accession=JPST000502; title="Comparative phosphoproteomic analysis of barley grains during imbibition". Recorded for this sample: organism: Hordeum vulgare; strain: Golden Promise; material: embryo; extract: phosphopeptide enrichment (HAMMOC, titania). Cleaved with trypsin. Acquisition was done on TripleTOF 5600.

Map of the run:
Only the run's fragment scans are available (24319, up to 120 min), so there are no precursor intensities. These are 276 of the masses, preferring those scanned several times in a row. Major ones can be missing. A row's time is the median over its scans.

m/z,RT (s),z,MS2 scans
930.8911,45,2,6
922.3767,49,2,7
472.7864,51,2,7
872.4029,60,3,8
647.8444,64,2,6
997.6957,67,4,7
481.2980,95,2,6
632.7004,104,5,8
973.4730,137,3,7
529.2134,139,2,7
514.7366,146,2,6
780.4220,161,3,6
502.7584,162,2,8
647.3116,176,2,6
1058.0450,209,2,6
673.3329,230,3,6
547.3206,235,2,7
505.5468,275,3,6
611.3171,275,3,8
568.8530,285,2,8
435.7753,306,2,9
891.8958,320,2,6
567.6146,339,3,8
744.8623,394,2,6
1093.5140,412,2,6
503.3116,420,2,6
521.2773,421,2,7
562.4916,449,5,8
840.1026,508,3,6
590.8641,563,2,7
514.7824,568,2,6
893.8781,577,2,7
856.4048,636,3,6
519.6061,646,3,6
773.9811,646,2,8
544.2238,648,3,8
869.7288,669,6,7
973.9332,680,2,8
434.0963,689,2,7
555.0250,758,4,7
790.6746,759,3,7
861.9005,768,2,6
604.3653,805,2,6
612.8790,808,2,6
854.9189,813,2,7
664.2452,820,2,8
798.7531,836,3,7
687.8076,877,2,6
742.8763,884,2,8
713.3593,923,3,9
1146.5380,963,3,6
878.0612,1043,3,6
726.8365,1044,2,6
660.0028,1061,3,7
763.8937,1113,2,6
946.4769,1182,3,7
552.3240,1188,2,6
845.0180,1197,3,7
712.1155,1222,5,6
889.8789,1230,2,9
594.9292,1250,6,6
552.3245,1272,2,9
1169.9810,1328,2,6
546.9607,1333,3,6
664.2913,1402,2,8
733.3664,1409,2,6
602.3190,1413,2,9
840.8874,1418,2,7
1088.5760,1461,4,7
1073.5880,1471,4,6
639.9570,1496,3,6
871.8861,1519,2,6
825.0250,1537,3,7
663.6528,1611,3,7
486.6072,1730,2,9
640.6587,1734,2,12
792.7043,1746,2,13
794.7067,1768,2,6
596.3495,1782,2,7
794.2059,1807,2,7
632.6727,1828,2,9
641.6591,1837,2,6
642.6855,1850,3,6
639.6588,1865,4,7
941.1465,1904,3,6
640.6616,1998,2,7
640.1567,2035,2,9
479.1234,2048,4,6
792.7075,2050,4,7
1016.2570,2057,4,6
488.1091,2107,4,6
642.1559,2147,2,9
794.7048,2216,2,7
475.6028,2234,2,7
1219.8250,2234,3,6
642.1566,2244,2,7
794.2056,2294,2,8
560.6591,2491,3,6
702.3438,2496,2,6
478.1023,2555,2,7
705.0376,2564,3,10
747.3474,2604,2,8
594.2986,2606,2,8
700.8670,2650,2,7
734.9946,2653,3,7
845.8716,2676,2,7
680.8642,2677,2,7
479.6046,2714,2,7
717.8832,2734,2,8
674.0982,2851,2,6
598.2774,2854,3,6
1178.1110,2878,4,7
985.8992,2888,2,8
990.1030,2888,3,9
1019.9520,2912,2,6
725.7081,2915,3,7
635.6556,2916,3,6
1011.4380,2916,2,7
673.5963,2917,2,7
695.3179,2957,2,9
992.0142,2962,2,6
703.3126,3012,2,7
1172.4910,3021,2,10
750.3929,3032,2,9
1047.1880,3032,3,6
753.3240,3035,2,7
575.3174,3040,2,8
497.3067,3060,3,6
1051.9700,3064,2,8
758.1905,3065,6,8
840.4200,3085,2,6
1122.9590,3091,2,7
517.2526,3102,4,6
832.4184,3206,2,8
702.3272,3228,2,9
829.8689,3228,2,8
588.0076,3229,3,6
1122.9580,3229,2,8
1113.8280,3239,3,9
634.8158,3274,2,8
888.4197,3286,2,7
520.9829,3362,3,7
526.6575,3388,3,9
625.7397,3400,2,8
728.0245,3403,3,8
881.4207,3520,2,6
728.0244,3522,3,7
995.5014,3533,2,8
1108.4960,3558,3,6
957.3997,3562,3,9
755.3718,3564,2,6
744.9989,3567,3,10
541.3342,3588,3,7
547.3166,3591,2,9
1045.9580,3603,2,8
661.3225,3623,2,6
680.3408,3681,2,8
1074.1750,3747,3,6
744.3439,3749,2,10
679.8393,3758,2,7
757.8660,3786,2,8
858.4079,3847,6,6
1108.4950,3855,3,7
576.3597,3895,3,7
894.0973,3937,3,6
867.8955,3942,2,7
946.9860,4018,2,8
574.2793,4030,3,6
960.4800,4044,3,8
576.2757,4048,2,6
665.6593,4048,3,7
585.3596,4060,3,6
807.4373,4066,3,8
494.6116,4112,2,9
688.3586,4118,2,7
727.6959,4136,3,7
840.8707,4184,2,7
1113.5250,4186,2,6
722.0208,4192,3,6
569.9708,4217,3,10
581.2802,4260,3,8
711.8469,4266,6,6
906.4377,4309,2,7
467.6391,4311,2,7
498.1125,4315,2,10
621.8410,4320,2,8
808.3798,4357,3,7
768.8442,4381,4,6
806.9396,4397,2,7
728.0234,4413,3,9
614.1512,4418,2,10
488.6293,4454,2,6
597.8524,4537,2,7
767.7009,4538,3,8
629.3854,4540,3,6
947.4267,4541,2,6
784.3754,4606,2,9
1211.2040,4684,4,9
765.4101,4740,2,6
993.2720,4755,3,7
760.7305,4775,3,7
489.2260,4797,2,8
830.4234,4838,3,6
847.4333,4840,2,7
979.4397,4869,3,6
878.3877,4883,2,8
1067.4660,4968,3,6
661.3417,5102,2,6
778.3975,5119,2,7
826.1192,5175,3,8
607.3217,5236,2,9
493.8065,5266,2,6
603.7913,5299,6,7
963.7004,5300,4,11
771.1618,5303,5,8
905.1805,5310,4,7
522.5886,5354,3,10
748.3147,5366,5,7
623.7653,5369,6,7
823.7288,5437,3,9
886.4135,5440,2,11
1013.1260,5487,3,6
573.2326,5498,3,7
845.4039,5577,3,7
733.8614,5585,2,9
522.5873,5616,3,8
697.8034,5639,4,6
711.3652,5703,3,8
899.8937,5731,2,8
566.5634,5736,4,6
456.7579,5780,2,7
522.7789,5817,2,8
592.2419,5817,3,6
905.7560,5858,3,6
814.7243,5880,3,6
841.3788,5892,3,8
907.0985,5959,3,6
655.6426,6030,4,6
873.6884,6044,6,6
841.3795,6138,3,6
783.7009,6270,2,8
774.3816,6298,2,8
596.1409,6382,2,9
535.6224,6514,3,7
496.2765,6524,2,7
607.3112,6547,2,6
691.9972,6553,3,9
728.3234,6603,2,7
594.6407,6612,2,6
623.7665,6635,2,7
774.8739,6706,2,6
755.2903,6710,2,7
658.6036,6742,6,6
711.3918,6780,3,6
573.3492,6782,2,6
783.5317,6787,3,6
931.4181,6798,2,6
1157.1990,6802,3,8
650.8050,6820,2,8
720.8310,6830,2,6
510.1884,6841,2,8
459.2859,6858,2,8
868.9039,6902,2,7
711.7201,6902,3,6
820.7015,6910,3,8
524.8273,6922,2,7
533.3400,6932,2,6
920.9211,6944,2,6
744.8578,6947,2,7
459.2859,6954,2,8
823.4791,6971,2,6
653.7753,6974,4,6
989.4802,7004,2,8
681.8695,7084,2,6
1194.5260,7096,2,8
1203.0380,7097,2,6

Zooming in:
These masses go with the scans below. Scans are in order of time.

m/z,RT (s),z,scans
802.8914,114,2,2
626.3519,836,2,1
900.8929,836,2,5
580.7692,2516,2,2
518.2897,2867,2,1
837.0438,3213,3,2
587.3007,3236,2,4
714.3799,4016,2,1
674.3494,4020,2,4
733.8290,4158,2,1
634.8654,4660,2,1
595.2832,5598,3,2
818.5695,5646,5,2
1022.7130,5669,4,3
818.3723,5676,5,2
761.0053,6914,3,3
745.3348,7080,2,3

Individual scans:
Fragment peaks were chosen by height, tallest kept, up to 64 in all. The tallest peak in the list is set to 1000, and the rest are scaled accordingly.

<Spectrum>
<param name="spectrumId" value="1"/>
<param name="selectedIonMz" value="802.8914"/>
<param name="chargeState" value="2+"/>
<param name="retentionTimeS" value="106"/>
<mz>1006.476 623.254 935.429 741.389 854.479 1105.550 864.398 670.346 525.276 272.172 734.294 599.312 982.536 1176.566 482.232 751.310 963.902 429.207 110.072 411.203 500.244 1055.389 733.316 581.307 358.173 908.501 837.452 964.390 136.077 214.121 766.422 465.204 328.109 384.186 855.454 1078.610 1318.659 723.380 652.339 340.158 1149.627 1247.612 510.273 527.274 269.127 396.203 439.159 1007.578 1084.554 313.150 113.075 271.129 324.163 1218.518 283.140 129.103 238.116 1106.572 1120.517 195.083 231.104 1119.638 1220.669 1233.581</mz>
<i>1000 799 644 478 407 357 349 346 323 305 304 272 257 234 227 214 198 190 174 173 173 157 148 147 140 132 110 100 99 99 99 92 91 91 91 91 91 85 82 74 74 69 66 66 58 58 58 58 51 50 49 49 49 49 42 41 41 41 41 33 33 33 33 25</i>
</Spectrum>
Peptide call: ASQAAAVAAIQPSS(+79.97)PR
Estimated confidence: 85%
Not ruled out: ASQAAAVAAIQPS(+79.97)SPR, probability 10%
Fragment matches under the best match: b3-H2O = 269.127; y2 = 272.172; int(QPS) = 313.150; b4-H2O = 340.158; b4 = 358.173; b5-H2O = 411.203; b5 = 429.207; b6-H2O = 482.232; b6 = 500.244; y5-H3PO4 = 525.276; b7-H2O = 581.307; b7 = 599.312; y5 = 623.254; b8-H2O = 652.339; b8 = 670.346; b9-H2O = 723.380; y6-H2O = 733.316; y6-NH3 = 734.294; b9 = 741.389; y6 = 751.310; y7-H3PO4 = 766.422; b10-NH3 = 837.452; b10 = 854.479; y7 = 864.398; y9-H3PO4 = 908.501; y8 = 935.429; b11 = 982.536; y9 = 1006.476; y10-H3PO4 = 1007.578; y11-H3PO4 = 1078.610; y10 = 1105.550; y12-H3PO4 = 1149.627; y11 = 1176.566; y13-H3PO4 = 1220.669; y12 = 1247.612; y13 = 1318.659

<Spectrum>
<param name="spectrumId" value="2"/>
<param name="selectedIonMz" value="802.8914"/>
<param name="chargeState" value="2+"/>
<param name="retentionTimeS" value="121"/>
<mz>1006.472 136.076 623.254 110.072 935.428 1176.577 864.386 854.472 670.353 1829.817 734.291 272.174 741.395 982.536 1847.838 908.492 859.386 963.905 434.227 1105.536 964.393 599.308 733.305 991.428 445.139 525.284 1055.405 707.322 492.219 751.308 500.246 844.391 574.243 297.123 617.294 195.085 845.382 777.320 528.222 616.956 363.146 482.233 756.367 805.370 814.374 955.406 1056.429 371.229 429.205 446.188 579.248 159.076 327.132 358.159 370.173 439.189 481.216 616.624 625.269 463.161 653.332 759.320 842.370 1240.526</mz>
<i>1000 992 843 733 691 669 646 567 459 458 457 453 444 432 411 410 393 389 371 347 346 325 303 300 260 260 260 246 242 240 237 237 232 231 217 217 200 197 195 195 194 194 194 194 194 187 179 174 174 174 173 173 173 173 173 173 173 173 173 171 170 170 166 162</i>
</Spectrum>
Same precursor as scan 1 and at about the same time. Recurring here: scan 1's y2, y5, y6, y7, y8, y9, y10 and y11.
Peptide call: ASQAAAVAAIQPSS(+79.97)PR
Estimated confidence: 90%
Not ruled out: ASQAAAVAAIQPS(+79.97)SPR, probability 10%
Fragment matches under the best match: b2 = 159.076; y2 = 272.174; b5 = 429.205; b6-H2O = 482.233; b6 = 500.246; y5-H3PO4 = 525.284; b7 = 599.308; y5 = 623.254; b8-NH3 = 653.332; b8 = 670.353; y6-H2O = 733.305; y6-NH3 = 734.291; b9 = 741.395; y6 = 751.308; b10 = 854.472; y7 = 864.386; y9-H3PO4 = 908.492; y8 = 935.428; b11 = 982.536; y9 = 1006.472; y10 = 1105.536; y11 = 1176.577

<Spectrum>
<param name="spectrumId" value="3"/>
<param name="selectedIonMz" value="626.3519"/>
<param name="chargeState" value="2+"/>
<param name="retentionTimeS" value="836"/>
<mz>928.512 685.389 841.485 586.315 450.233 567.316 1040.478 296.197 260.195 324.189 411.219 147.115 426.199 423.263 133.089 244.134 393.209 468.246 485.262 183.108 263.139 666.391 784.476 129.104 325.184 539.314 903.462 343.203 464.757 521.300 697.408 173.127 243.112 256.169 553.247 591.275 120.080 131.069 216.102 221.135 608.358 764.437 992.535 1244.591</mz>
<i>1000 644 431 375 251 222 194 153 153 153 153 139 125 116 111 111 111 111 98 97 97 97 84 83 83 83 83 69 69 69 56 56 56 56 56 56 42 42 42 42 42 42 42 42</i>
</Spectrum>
Peptide call: (-17.03)-QVISGVVYYLK
Estimated confidence: 99%
Fragment matches: y1 = 147.115; y2 = 260.195; int(VY) = 263.139; a3 = 296.197; b3 = 324.189; y5++ = 343.203; b4-H2O = 393.209; b4 = 411.219; y3 = 423.263; int(VYY) = 426.199; b5-H2O = 450.233; y8++ = 464.757; b5 = 468.246; y9++ = 521.300; a6 = 539.314; b6 = 567.316; y4 = 586.315; b7 = 666.391; y5 = 685.389; y7 = 841.485; y8 = 928.512

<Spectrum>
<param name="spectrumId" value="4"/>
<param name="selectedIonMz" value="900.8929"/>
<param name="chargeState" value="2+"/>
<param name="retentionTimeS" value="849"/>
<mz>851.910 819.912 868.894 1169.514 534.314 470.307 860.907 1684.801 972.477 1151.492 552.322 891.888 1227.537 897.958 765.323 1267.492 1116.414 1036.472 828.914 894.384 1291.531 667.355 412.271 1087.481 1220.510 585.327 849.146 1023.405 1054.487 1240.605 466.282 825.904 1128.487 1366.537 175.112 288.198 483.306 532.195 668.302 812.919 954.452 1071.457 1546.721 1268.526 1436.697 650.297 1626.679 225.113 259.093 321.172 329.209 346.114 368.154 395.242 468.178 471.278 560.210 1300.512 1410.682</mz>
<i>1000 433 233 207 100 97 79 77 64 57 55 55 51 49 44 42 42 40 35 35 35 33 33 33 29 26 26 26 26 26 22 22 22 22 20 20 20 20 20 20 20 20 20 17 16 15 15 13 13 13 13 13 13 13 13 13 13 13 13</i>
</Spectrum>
Peptide call: AALRAS(+79.97)DEEEDVM(+15.99)LR
Estimated confidence: 99%
Fragment matches: int(EE) = 259.093; y2 = 288.198; b4-NH3 = 395.242; b4 = 412.271; b5-NH3 = 466.282; y4-CH4SO = 470.307; b5 = 483.306; y4 = 534.314; b6-H3PO4 = 552.322; b6 = 650.297; b7-H3PO4 = 667.355; b7 = 765.323; p-H3PO4++ = 851.910; p-CH4SO++ = 868.894; p-H2O++ = 891.888; b8 = 894.384; b9 = 1023.405; y8 = 1036.472; b10-H3PO4 = 1054.487; y9 = 1151.492; b11-H3PO4 = 1169.514; y10-H3PO4 = 1220.510; b11 = 1267.492; y11-H3PO4 = 1291.531; b12 = 1366.537; b14 = 1626.679

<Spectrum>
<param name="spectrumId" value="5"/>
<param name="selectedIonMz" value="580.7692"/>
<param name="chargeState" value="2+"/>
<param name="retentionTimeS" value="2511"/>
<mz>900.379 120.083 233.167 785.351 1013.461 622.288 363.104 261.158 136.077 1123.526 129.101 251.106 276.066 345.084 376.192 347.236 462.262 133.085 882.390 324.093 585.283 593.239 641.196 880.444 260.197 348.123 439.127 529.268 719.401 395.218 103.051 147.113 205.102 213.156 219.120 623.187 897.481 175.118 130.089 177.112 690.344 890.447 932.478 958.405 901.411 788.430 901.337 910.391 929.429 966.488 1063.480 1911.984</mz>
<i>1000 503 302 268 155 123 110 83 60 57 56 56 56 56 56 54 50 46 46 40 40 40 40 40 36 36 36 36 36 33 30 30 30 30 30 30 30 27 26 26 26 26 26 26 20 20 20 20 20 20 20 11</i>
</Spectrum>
Peptide call: FLDYC(+57.02)DSLK
Estimated confidence: 99%
Fragment matches: imm. F = 120.083; y1-NH3 = 130.089; imm. Y = 136.077; y1 = 147.113; a2 = 233.167; y2 = 260.197; b2 = 261.158; int(C(+57.02)D) = 276.066; int(DYC(+57.02)) = 439.127; y4 = 462.262; y5 = 622.288; y6 = 785.351; y7 = 900.379; b7 = 901.337; y8 = 1013.461

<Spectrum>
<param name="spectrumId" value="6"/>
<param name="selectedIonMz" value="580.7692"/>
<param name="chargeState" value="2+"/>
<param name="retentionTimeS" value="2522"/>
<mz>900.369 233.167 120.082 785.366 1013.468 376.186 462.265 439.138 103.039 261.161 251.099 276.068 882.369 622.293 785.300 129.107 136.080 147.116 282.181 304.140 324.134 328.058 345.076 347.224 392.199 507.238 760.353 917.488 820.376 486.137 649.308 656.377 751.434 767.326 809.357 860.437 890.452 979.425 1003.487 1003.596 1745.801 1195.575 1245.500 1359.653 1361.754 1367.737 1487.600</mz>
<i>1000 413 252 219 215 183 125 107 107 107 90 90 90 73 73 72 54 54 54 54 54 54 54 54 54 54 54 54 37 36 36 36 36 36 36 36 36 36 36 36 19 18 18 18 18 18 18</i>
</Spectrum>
Same precursor as scan 5 and at about the same time. Recurring here: scan 5's b2, y5, y7 and y8.
Peptide call: FLDYC(+57.02)DSLK
Estimated confidence: 98%
Fragment matches: imm. F = 120.082; a2 = 233.167; b2 = 261.161; int(C(+57.02)D) = 276.068; y3 = 347.224; b3 = 376.186; y8++ = 507.238; y5 = 622.293; y6-H2O = 767.326; y7-H2O = 882.369; y7 = 900.369; y8 = 1013.468

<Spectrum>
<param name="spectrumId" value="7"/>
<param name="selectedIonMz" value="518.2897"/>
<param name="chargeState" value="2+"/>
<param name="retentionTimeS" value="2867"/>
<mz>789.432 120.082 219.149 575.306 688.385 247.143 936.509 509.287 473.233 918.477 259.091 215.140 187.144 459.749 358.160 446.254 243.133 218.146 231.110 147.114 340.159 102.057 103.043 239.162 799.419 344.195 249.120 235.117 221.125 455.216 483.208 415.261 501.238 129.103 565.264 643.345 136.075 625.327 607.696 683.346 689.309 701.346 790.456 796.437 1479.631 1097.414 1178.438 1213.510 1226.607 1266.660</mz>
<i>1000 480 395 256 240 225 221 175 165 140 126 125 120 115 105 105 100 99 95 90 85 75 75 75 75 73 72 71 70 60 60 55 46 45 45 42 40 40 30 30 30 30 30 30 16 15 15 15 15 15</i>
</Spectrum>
Peptide call: VFTLEEVAK
Estimated confidence: 99%
Fragment matches: imm. F = 120.082; y1-H2O = 129.103; y1 = 147.114; int(TL-CO) = 187.144; int(TL) = 215.140; y2 = 218.146; a2 = 219.149; int(FT-CO) = 221.125; int(FT-H2O) = 231.110; int(LE) = 243.133; b2 = 247.143; int(FT) = 249.120; int(EE) = 259.091; int(EEV) = 358.160; y4 = 446.254; y8-H2O++ = 459.749; p-H2O++ = 509.287; y5 = 575.306; y6 = 688.385; b6-H2O = 701.346; y7 = 789.432; y8-H2O = 918.477; y8 = 936.509

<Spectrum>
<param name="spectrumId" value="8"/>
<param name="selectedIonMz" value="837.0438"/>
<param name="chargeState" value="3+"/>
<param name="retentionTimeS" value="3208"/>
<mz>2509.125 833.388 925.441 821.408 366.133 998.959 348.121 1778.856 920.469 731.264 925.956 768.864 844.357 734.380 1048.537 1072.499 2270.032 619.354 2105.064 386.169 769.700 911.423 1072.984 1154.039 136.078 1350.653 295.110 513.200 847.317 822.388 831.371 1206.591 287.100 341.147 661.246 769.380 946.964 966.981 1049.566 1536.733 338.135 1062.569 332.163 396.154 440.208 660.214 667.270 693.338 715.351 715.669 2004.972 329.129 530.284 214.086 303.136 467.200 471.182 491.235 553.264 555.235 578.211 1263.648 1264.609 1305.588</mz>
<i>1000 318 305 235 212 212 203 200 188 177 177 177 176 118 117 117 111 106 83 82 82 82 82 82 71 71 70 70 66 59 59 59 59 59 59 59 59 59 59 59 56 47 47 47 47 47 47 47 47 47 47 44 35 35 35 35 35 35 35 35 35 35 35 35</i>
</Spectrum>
Peptide call: DSYFM(+15.99)AIEGESGGTGAVSDATGSRK
Estimated confidence: 99%
Fragment matches: imm. Y = 136.078; int(FM(+15.99)) = 295.110; int(M(+15.99)AI) = 332.163; a3 = 338.135; b3-H2O = 348.121; b3 = 366.133; b4 = 513.200; y6 = 619.354; b6-CH4SO = 667.270; b6 = 731.264; y7 = 734.380; y17++ = 768.864; y8 = 821.408; p-NH3+++ = 831.371; y18++ = 833.388; b7 = 844.357; y9 = 920.469; y20++ = 925.441; y21++ = 998.959; y11 = 1048.537; y22++ = 1072.499; y23++ = 1154.039; y13 = 1206.591; y14 = 1263.648; y15 = 1350.653; y17 = 1536.733; y19 = 1778.856; p = 2509.125

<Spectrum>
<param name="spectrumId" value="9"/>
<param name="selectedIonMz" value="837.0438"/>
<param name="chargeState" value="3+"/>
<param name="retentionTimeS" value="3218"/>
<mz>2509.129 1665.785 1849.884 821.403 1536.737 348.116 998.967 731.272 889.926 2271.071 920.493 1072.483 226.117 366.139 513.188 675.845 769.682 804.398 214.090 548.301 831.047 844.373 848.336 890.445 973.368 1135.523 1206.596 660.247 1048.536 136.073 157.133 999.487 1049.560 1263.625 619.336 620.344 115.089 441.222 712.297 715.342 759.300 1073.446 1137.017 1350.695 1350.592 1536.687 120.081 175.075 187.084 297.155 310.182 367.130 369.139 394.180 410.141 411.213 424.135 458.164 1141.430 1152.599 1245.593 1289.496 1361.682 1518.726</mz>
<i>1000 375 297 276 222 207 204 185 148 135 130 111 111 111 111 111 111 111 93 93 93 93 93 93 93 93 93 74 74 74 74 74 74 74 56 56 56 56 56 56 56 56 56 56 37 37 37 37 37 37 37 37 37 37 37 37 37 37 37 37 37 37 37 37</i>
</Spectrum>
The same precursor as scan 8 and at about the same time. Recurring here: scan 8's b6, y8, y11, y13, y14, y17, y21++ and y22++.
Peptide call: DSYFM(+15.99)AIEGESGGTGAVSDATGSRK
Estimated confidence: 99%
Fragment matches: imm. F = 120.081; imm. Y = 136.073; y6++ = 310.182; b3-H2O = 348.116; y8++ = 411.213; b4 = 513.188; y15++ = 675.845; b6 = 731.272; y8-NH3 = 804.398; y8 = 821.403; p-H2O+++ = 831.047; y19++ = 889.926; y9 = 920.493; y21++ = 998.967; y11 = 1048.536; y22++ = 1072.483; b10-H2O = 1141.430; y13 = 1206.596; y14 = 1263.625; y17-H2O = 1518.726; y17 = 1536.737; y18 = 1665.785; y20 = 1849.884; p = 2509.129

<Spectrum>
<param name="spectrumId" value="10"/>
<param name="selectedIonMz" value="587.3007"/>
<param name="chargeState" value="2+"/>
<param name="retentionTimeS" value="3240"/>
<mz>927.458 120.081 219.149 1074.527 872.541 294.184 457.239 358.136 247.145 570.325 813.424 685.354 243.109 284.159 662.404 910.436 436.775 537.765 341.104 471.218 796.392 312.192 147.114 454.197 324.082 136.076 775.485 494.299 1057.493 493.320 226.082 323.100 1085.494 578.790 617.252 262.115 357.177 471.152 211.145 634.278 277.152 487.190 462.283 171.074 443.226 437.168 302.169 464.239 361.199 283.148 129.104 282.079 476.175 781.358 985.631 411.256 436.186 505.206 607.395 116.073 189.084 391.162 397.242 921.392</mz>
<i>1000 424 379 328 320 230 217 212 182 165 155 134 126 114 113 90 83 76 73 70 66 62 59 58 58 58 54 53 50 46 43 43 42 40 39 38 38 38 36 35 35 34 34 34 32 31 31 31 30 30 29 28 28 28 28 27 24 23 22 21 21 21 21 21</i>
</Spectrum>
Peptide call: VFNQDLYFK
Estimated confidence: 99%
Fragment matches: imm. F = 120.081; y1-H2O = 129.104; imm. Y = 136.076; y1 = 147.114; a2 = 219.149; int(NQ) = 243.109; b2 = 247.145; y2-NH3 = 277.152; y2 = 294.184; int(QDL) = 357.177; int(NQD) = 358.136; y3 = 457.239; y7++ = 464.239; int(NQDL) = 471.218; int(FNQD) = 505.206; y8++ = 537.765; y4 = 570.325; p-NH3++ = 578.790; y5 = 685.354; y6-NH3 = 796.392; y6 = 813.424; y7-NH3 = 910.436; y7 = 927.458; y8-NH3 = 1057.493; y8 = 1074.527

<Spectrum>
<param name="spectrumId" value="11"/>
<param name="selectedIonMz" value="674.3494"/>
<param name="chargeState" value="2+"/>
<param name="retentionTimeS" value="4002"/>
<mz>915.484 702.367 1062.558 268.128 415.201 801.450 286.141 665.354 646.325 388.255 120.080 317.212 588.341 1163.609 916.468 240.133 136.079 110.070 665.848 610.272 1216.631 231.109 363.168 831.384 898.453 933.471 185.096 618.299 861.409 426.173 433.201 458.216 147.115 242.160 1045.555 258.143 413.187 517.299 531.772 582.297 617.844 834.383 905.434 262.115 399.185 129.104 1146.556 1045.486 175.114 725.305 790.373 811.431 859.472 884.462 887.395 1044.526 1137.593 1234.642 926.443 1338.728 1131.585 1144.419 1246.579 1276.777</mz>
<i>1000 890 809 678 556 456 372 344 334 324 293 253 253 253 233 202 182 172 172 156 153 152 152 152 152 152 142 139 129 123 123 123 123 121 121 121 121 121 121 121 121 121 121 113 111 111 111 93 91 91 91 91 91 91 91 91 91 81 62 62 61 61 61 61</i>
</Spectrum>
Peptide call: (+42.01)-AATFNVNAEAGLK
Estimated confidence: 99%
Fragment matches: imm. F = 120.080; y1 = 147.115; b2 = 185.096; a3 = 258.143; b3-H2O = 268.128; b3 = 286.141; y3 = 317.212; int(TFN) = 363.168; y4 = 388.255; b4-H2O = 415.201; b4 = 433.201; y5 = 517.299; y10++ = 531.772; y11++ = 582.297; y6 = 588.341; b6 = 646.325; p-H2O++ = 665.354; p-NH3++ = 665.848; y7 = 702.367; y8 = 801.450; b8 = 831.384; y9-NH3 = 898.453; y9 = 915.484; y10 = 1062.558; y11 = 1163.609; y12-H2O = 1216.631; y12 = 1234.642

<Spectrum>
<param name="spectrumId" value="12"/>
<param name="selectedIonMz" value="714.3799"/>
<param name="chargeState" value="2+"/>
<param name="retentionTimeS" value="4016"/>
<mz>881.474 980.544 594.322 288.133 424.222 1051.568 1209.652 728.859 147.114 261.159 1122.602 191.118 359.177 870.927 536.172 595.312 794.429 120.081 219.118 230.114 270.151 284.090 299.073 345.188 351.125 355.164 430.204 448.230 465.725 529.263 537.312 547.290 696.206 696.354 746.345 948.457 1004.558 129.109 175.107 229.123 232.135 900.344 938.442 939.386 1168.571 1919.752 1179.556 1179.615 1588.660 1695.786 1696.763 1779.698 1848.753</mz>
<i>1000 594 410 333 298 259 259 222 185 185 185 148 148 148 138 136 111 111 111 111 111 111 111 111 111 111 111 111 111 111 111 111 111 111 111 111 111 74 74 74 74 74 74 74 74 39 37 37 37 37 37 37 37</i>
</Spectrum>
Peptide call: AFSAAVSSLGIYNK
Estimated confidence: 99%
Fragment matches: imm. F = 120.081; y1 = 147.114; a2 = 191.118; int(SAA) = 230.114; y2 = 261.159; b3-H2O = 288.133; b4-H2O = 359.177; y3 = 424.222; b5-H2O = 430.204; y4 = 537.312; b6 = 547.290; y5 = 594.322; y7 = 794.429; y8 = 881.474; y9 = 980.544; b11 = 1004.558; y10 = 1051.568; y11 = 1122.602; y12 = 1209.652

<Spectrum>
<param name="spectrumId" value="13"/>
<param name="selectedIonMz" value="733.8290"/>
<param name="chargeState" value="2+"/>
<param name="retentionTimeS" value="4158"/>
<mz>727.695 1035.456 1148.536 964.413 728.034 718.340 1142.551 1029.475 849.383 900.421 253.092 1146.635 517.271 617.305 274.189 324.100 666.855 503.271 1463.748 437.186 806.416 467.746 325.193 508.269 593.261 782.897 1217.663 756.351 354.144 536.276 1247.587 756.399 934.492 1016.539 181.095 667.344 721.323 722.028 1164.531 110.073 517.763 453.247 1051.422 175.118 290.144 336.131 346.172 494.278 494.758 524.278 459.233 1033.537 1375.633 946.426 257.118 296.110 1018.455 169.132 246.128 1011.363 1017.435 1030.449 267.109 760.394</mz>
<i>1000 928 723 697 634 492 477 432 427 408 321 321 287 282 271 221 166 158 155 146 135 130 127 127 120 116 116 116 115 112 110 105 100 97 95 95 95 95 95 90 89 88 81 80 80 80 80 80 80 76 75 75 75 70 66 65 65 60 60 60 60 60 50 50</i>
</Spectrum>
Peptide call: YC(+57.02)LEGSGYFDVR isolated at M+1
Estimated confidence: 99%
Fragment matches: y1 = 175.118; y2 = 274.189; a2 = 296.110; b2 = 324.100; b3 = 437.186; y4 = 536.276; y8 = 900.421; y9 = 1029.475; y10 = 1142.551

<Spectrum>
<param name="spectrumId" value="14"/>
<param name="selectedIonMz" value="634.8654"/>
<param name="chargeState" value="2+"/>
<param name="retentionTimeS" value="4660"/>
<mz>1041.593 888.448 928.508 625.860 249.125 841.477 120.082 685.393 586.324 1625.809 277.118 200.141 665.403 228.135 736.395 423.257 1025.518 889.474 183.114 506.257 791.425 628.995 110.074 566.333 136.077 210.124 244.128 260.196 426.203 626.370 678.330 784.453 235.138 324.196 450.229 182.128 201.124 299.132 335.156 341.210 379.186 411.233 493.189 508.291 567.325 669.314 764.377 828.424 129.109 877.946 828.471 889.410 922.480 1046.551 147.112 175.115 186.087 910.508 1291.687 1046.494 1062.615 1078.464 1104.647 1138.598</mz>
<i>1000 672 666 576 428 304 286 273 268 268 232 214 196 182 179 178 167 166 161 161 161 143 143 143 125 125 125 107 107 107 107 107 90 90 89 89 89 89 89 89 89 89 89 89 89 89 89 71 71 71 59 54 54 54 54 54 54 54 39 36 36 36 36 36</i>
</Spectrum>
Compared with scan 3, this peptide measures about 17.03 Da heavier. The peaks in common include scan 3's y1, y2, y3, y4, y5, y7 and y8. Shifted by that mass: scan 3's b3 to 341.210.
Peptide call: QVISGVVYYLK
Estimated confidence: 99%
Fragment matches: imm. Y = 136.077; y1 = 147.112; int(IS-H2O) = 183.114; a2 = 200.141; int(IS) = 201.124; b2-H2O = 210.124; b2 = 228.135; int(SGV) = 244.128; y2 = 260.196; b3-NH3 = 324.196; b3 = 341.210; y3 = 423.257; int(VYY) = 426.203; b6-H2O = 566.333; y4 = 586.324; p-H2O++ = 625.860; b7-H2O = 665.403; y5 = 685.393; y6 = 784.453; b8-H2O = 828.471; y7 = 841.477; y8-H2O = 910.508; y8 = 928.508; y9 = 1041.593

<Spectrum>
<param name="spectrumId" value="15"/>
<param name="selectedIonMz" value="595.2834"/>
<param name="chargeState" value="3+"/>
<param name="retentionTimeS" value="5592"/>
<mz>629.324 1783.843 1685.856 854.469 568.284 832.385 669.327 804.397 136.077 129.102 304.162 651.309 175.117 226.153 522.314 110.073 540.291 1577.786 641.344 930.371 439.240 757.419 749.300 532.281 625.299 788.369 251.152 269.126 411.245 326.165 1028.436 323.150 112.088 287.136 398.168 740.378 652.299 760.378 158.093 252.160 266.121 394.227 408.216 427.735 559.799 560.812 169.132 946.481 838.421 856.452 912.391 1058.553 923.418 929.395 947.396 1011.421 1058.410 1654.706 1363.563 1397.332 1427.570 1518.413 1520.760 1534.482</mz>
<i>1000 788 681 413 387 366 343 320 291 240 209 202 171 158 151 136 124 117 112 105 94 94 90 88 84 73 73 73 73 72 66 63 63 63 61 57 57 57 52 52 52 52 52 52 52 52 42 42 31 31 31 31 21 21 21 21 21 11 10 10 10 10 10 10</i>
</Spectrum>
Peptide call: S(+79.97)RGGVETYPKPVEER
Estimated confidence: 99%
Fragment matches: imm. R-NH3 = 112.088; imm. Y = 136.077; y1-NH3 = 158.093; y1 = 175.117; int(PK) = 226.153; y2-NH3 = 287.136; y2 = 304.162; y7++ = 427.735; b5-H3PO4 = 439.240; y4 = 532.281; y9++ = 559.799; b6-H3PO4 = 568.284; y5 = 629.324; b7-H3PO4 = 669.327; b7-H2O = 749.300; y6 = 757.419; b8-H3PO4 = 832.385; y7 = 854.469; b8 = 930.371; p = 1783.843

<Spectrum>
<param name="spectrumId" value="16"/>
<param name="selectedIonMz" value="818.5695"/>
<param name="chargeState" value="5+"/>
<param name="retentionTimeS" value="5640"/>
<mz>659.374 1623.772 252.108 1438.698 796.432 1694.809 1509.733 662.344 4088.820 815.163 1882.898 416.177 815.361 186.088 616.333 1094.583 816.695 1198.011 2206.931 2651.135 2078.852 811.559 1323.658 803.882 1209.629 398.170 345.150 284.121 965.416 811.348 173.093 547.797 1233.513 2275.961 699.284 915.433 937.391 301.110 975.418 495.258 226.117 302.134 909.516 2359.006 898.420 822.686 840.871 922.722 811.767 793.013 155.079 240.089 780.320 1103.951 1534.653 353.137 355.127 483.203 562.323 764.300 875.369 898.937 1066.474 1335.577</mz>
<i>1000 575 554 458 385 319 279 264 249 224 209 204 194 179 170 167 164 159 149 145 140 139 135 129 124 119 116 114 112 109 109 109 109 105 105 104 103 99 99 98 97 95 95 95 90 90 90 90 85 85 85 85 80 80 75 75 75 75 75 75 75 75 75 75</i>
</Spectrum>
Peptide call: ATENPADNAAHKDDQGNAEEQSTANADNN(+0.98)GQIHPGASTVK
Estimated confidence: 98%
Fragment matches: b2-H2O = 155.079; b2 = 173.093; int(NA) = 186.088; int(PGA) = 226.117; b3-H2O = 284.121; b3 = 302.134; b4-H2O = 398.170; b4 = 416.177; y11++ = 547.797; y6 = 562.323; y7 = 659.374; y13++ = 662.344; b7 = 699.284; y8 = 796.432; y16-NH3++ = 803.882; p-NH3^5 = 815.163; p-NH3^5 M+1 = 815.361; b24+++ = 822.686; b17++ = 875.369; y18++ = 898.420; y9 = 909.516; b27+++ = 922.722; b10-H2O = 937.391; b19++ = 975.418; y11 = 1094.583; b21++ = 1103.951; b23++ = 1198.011; y12 = 1209.629; b24++ = 1233.513; y13 = 1323.658; b13 = 1335.577; y14 = 1438.698; y15 = 1509.733; y16 = 1623.772; y17 = 1694.809; y19 = 1882.898; b20 = 2078.852; b21 = 2206.931; b22-H2O = 2275.961; b26 = 2651.135; p = 4088.820

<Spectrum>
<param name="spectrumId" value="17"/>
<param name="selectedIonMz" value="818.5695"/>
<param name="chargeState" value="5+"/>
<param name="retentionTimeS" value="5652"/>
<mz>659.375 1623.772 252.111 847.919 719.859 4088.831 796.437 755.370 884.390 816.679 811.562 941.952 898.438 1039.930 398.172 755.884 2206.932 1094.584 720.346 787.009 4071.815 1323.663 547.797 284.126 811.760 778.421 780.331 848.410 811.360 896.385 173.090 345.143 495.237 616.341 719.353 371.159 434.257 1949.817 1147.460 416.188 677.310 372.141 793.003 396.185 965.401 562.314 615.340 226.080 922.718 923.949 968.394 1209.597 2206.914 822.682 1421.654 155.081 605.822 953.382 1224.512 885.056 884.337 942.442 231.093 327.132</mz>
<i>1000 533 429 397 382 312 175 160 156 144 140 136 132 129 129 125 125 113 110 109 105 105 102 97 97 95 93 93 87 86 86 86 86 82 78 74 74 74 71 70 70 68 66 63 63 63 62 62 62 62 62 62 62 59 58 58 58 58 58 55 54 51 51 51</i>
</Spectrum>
Same precursor as scan 16 and at about the same time. Shared peaks include scan 16's y6, y7, y8, y11, y11++, y13, y16 and y18++.
Peptide call: ATENPADNAAHKDDQGNAEEQSTANADNN(+0.98)GQIHPGASTVK
Estimated confidence: 80%
Not ruled out: ATENPADNAAHKDDQGNAEEQSTANADN(+0.98)NGQIHPGASTVK, probability 10%
Fragment matches under the best match: b2-H2O = 155.081; b2 = 173.090; b3-H2O = 284.126; b4-H2O = 398.172; y4 = 434.257; y11++ = 547.797; y6 = 562.314; y7 = 659.375; y14++ = 719.859; y15++ = 755.370; y8-H2O = 778.421; y8 = 796.437; b24+++ = 822.682; y17++ = 847.919; b9 = 884.390; y18++ = 898.438; b27+++ = 922.718; y19++ = 941.952; b20++ = 1039.930; y11 = 1094.584; b22++ = 1147.460; b24-H2O++ = 1224.512; y13 = 1323.663; y14-NH3 = 1421.654; y16 = 1623.772; b19 = 1949.817; b21 = 2206.932

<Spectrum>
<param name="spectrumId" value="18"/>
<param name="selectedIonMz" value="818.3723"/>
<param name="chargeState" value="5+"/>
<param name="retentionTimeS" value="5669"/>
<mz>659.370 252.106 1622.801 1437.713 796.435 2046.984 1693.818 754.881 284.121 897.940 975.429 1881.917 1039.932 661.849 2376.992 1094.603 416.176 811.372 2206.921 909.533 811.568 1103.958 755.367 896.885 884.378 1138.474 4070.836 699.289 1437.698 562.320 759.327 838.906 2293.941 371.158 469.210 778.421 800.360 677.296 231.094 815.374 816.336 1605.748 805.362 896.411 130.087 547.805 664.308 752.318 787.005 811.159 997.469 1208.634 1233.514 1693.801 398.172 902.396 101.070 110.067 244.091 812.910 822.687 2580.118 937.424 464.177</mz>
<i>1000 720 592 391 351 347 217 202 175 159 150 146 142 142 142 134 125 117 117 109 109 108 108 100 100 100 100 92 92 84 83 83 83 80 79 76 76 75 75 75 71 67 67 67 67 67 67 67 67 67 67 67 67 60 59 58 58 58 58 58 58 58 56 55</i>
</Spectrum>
Relative to scan 16, the neutral mass is about 0.99 Da lighter. Recurring here: that scan's b24++, b24+++, y6, y7, y8, y9, y11 and y11++. Shifted by that mass, divided by the ion's charge: that scan's y12 to 1208.634, y13++ to 661.849, y14 to 1437.713, y16 to 1622.801, y17 to 1693.818.
Peptide call: ATENPADNAAHKDDQGNAEEQSTANADNNGQIHPGASTVK
Estimated confidence: 90%
Fragment matches: imm. Q = 101.070; y1-NH3 = 130.087; b3-H2O = 284.121; b4-H2O = 398.172; b4 = 416.176; y11++ = 547.805; y6 = 562.320; y7 = 659.370; y13++ = 661.849; b7 = 699.289; y15++ = 754.881; y8-H2O = 778.421; y8 = 796.435; b24+++ = 822.687; y17-NH3++ = 838.906; b9 = 884.378; y18++ = 897.940; b18-NH3++ = 902.396; y9 = 909.533; b19++ = 975.429; b20++ = 1039.932; y11 = 1094.603; b21++ = 1103.958; b22-H2O++ = 1138.474; y12 = 1208.634; b24++ = 1233.514; y14 = 1437.713; y16-NH3 = 1605.748; y16 = 1622.801; y17 = 1693.818; y19 = 1881.917; b21 = 2206.921; b22 = 2293.941; b23-H2O = 2376.992; b25 = 2580.118

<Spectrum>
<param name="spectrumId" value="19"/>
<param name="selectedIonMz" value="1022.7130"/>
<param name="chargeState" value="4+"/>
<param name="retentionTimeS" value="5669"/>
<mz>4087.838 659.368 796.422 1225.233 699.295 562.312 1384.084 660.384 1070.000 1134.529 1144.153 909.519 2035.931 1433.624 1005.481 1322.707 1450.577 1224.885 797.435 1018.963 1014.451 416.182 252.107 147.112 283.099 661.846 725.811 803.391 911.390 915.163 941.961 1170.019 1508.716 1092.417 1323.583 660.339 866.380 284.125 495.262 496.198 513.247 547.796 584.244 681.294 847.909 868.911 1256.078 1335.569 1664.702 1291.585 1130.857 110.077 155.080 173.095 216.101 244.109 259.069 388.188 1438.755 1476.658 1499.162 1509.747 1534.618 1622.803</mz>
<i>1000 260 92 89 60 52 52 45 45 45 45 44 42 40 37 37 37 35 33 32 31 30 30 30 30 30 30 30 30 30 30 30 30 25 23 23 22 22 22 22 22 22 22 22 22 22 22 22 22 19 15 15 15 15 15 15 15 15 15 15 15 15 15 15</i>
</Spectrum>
Same neutral mass as scan 18, at another charge and at about the same time. Recurring here: scan 18's b7, y6, y7, y8, y9, y11++, y13++ and y16.
Peptide call: ATENPADNAAHKDDQGNAEEQSTANADNNGQIHPGASTVK
Estimated confidence: 90%
Fragment matches: y1 = 147.112; b2-H2O = 155.080; b2 = 173.095; b3-H2O = 284.125; b4 = 416.182; b5-NH3 = 496.198; y11++ = 547.796; y6 = 562.312; y7 = 659.368; y13++ = 661.846; b7-H2O = 681.294; b7 = 699.295; b14++ = 725.811; y8 = 796.422; y16-NH3++ = 803.391; b9-H2O = 866.380; y9 = 909.519; y20++ = 1005.481; y21++ = 1070.000; y22++ = 1134.529; y36+++ = 1224.885; y13 = 1322.707; b13 = 1335.569; y15 = 1508.716; y16 = 1622.803

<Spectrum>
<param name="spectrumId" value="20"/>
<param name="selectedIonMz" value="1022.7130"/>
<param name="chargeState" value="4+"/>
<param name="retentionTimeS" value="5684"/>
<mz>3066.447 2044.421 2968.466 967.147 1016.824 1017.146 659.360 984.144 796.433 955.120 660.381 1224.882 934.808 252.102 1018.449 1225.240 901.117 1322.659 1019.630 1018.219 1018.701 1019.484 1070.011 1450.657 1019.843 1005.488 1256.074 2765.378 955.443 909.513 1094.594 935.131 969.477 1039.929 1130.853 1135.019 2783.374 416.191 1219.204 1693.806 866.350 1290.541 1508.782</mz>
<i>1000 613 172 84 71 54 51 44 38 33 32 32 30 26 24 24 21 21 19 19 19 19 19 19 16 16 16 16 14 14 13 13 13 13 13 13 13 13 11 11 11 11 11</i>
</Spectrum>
The same precursor as scan 19 and at about the same time. The peaks in common include that scan's y7, y8, y9, y20++, y21++ and y36+++.
Peptide call: ATENPADNAAHKDDQGNAEEQSTANADNNGQIHPGASTVK
Estimated confidence: 90%
Fragment matches: y7 = 659.360; y8 = 796.433; b9-H2O = 866.350; y9 = 909.513; y20++ = 1005.488; p-H2O++++ = 1018.219; p-NH3++++ = 1018.449; p-NH3++++ M+1 = 1018.701; b20++ = 1039.929; y21++ = 1070.011; y11 = 1094.594; y36+++ = 1224.882; b25++ = 1290.541; y13 = 1322.659; y17 = 1693.806

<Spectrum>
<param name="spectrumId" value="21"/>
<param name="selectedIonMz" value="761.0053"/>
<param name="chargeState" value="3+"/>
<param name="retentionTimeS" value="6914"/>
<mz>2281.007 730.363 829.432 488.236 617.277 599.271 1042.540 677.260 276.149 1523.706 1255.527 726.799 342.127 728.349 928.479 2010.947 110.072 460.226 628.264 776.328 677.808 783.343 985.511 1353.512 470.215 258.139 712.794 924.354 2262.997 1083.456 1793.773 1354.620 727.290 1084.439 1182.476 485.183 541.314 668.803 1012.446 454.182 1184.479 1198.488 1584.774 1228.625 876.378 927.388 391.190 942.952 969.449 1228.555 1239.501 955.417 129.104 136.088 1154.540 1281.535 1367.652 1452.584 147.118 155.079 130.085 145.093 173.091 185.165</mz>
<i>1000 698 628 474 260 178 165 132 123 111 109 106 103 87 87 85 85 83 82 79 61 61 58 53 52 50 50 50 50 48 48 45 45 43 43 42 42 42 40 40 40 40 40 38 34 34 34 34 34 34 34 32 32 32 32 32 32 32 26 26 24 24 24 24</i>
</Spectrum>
Peptide call: ATGS(+79.97)GNERAEGEGGVVIEPDEK
Estimated confidence: 90%
Not ruled out: AT(+79.97)GSGNERAEGEGGVVIEPDEK, probability 10%
Fragment matches under the best match: y1-H2O = 129.104; y1-NH3 = 130.085; b2-H2O = 155.079; b2 = 173.091; int(EPD) = 342.127; y4 = 488.236; y5-H2O = 599.271; y5 = 617.277; b14-H3PO4++ = 628.264; b14++ = 677.260; b15-H3PO4++ = 677.808; b15++ = 726.799; p-H3PO4+++ = 728.349; y6 = 730.363; b16++ = 776.328; y7 = 829.432; b9 = 924.354; y18++ = 942.952; b10-H3PO4 = 955.417; y9 = 985.511; b11-H3PO4 = 1012.446; y10 = 1042.540; y11-NH3 = 1154.540; b13-H3PO4 = 1198.488; y12 = 1228.625; b14-H3PO4 = 1255.527; b14 = 1353.512; b15-H3PO4 = 1354.620; b15 = 1452.584; y15 = 1584.774; b18 = 1793.773; y20-H3PO4 = 2010.947; p = 2281.007

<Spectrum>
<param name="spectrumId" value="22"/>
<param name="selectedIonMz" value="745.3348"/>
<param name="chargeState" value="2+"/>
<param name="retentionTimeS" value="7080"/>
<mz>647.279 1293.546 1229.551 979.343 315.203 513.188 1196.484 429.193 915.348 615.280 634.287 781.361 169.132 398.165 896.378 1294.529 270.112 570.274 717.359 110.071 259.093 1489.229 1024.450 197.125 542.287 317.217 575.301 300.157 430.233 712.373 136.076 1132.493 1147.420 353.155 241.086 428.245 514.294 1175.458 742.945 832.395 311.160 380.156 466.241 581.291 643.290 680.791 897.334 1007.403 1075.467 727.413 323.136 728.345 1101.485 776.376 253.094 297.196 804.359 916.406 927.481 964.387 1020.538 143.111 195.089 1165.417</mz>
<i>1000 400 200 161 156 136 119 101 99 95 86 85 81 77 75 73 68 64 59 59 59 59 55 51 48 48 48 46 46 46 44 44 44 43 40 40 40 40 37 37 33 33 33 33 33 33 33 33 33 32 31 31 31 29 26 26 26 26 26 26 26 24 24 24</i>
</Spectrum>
Peptide call: PVPGDQDFGM(+15.99)DPAK
Estimated confidence: 99%
Fragment matches: a2 = 169.132; b2 = 197.125; y3 = 315.203; int(PGDQ) = 398.165; y4 = 430.233; y12-CH4SO++ = 615.280; y6 = 634.287; y12++ = 647.279; y7-CH4SO = 717.359; y7 = 781.361; y8 = 896.378; y9-NH3 = 1007.403; y9 = 1024.450; y10-CH4SO = 1075.467; y11-CH4SO = 1132.493; b11 = 1175.458; y11 = 1196.484; y12-CH4SO = 1229.551; y12 = 1293.546

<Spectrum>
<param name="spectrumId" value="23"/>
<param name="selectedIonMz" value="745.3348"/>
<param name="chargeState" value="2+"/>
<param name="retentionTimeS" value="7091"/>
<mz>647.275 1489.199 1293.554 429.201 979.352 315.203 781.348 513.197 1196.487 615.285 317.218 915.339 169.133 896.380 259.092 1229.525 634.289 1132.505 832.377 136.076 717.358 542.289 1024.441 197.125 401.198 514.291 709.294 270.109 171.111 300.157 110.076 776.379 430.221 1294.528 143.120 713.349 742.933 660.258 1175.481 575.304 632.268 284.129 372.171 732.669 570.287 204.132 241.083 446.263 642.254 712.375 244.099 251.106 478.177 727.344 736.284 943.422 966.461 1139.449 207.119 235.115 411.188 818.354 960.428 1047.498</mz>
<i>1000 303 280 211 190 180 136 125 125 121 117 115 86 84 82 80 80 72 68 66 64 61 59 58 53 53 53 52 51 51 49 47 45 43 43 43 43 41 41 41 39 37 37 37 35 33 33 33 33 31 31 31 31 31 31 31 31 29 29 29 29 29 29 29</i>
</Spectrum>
Same precursor as scan 22 and at about the same time. The peaks in common include that scan's y3, y6, y7, y8, y9, y11, y12 and y12++.
Peptide call: PVPGDQDFGM(+15.99)DPAK
Estimated confidence: 99%
Fragment matches: a2 = 169.133; b2 = 197.125; int(PGD) = 270.109; y3 = 315.203; y4 = 430.221; int(PGDQD) = 513.197; y6-CH4SO = 570.287; y6 = 634.289; y12++ = 647.275; int(PGDQDF) = 660.258; y7-CH4SO = 717.358; y7 = 781.348; y8 = 896.380; y9 = 1024.441; y10 = 1139.449; b11 = 1175.481; y11 = 1196.487; y12 = 1293.554

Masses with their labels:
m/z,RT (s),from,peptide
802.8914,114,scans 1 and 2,ASQAAAVAAIQPSS(+79.97)PR (site uncertain)
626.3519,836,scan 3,(-17.03)-QVISGVVYYLK
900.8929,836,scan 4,AALRAS(+79.97)DEEEDVM(+15.99)LR
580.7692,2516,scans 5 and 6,FLDYC(+57.02)DSLK
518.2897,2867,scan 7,VFTLEEVAK
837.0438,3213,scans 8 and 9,DSYFM(+15.99)AIEGESGGTGAVSDATGSRK
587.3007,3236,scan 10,VFNQDLYFK
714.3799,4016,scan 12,AFSAAVSSLGIYNK
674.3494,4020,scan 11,(+42.01)-AATFNVNAEAGLK
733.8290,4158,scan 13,YC(+57.02)LEGSGYFDVR isolated at M+1
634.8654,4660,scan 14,QVISGVVYYLK
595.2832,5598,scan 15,S(+79.97)RGGVETYPKPVEER
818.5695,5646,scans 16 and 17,ATENPADNAAHKDDQGNAEEQSTANADNN(+0.98)GQIHPGASTVK
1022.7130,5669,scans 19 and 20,ATENPADNAAHKDDQGNAEEQSTANADNNGQIHPGASTVK
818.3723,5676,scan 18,ATENPADNAAHKDDQGNAEEQSTANADNNGQIHPGASTVK
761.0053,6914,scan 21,ATGS(+79.97)GNERAEGEGGVVIEPDEK (site uncertain)
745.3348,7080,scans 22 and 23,PVPGDQDFGM(+15.99)DPAK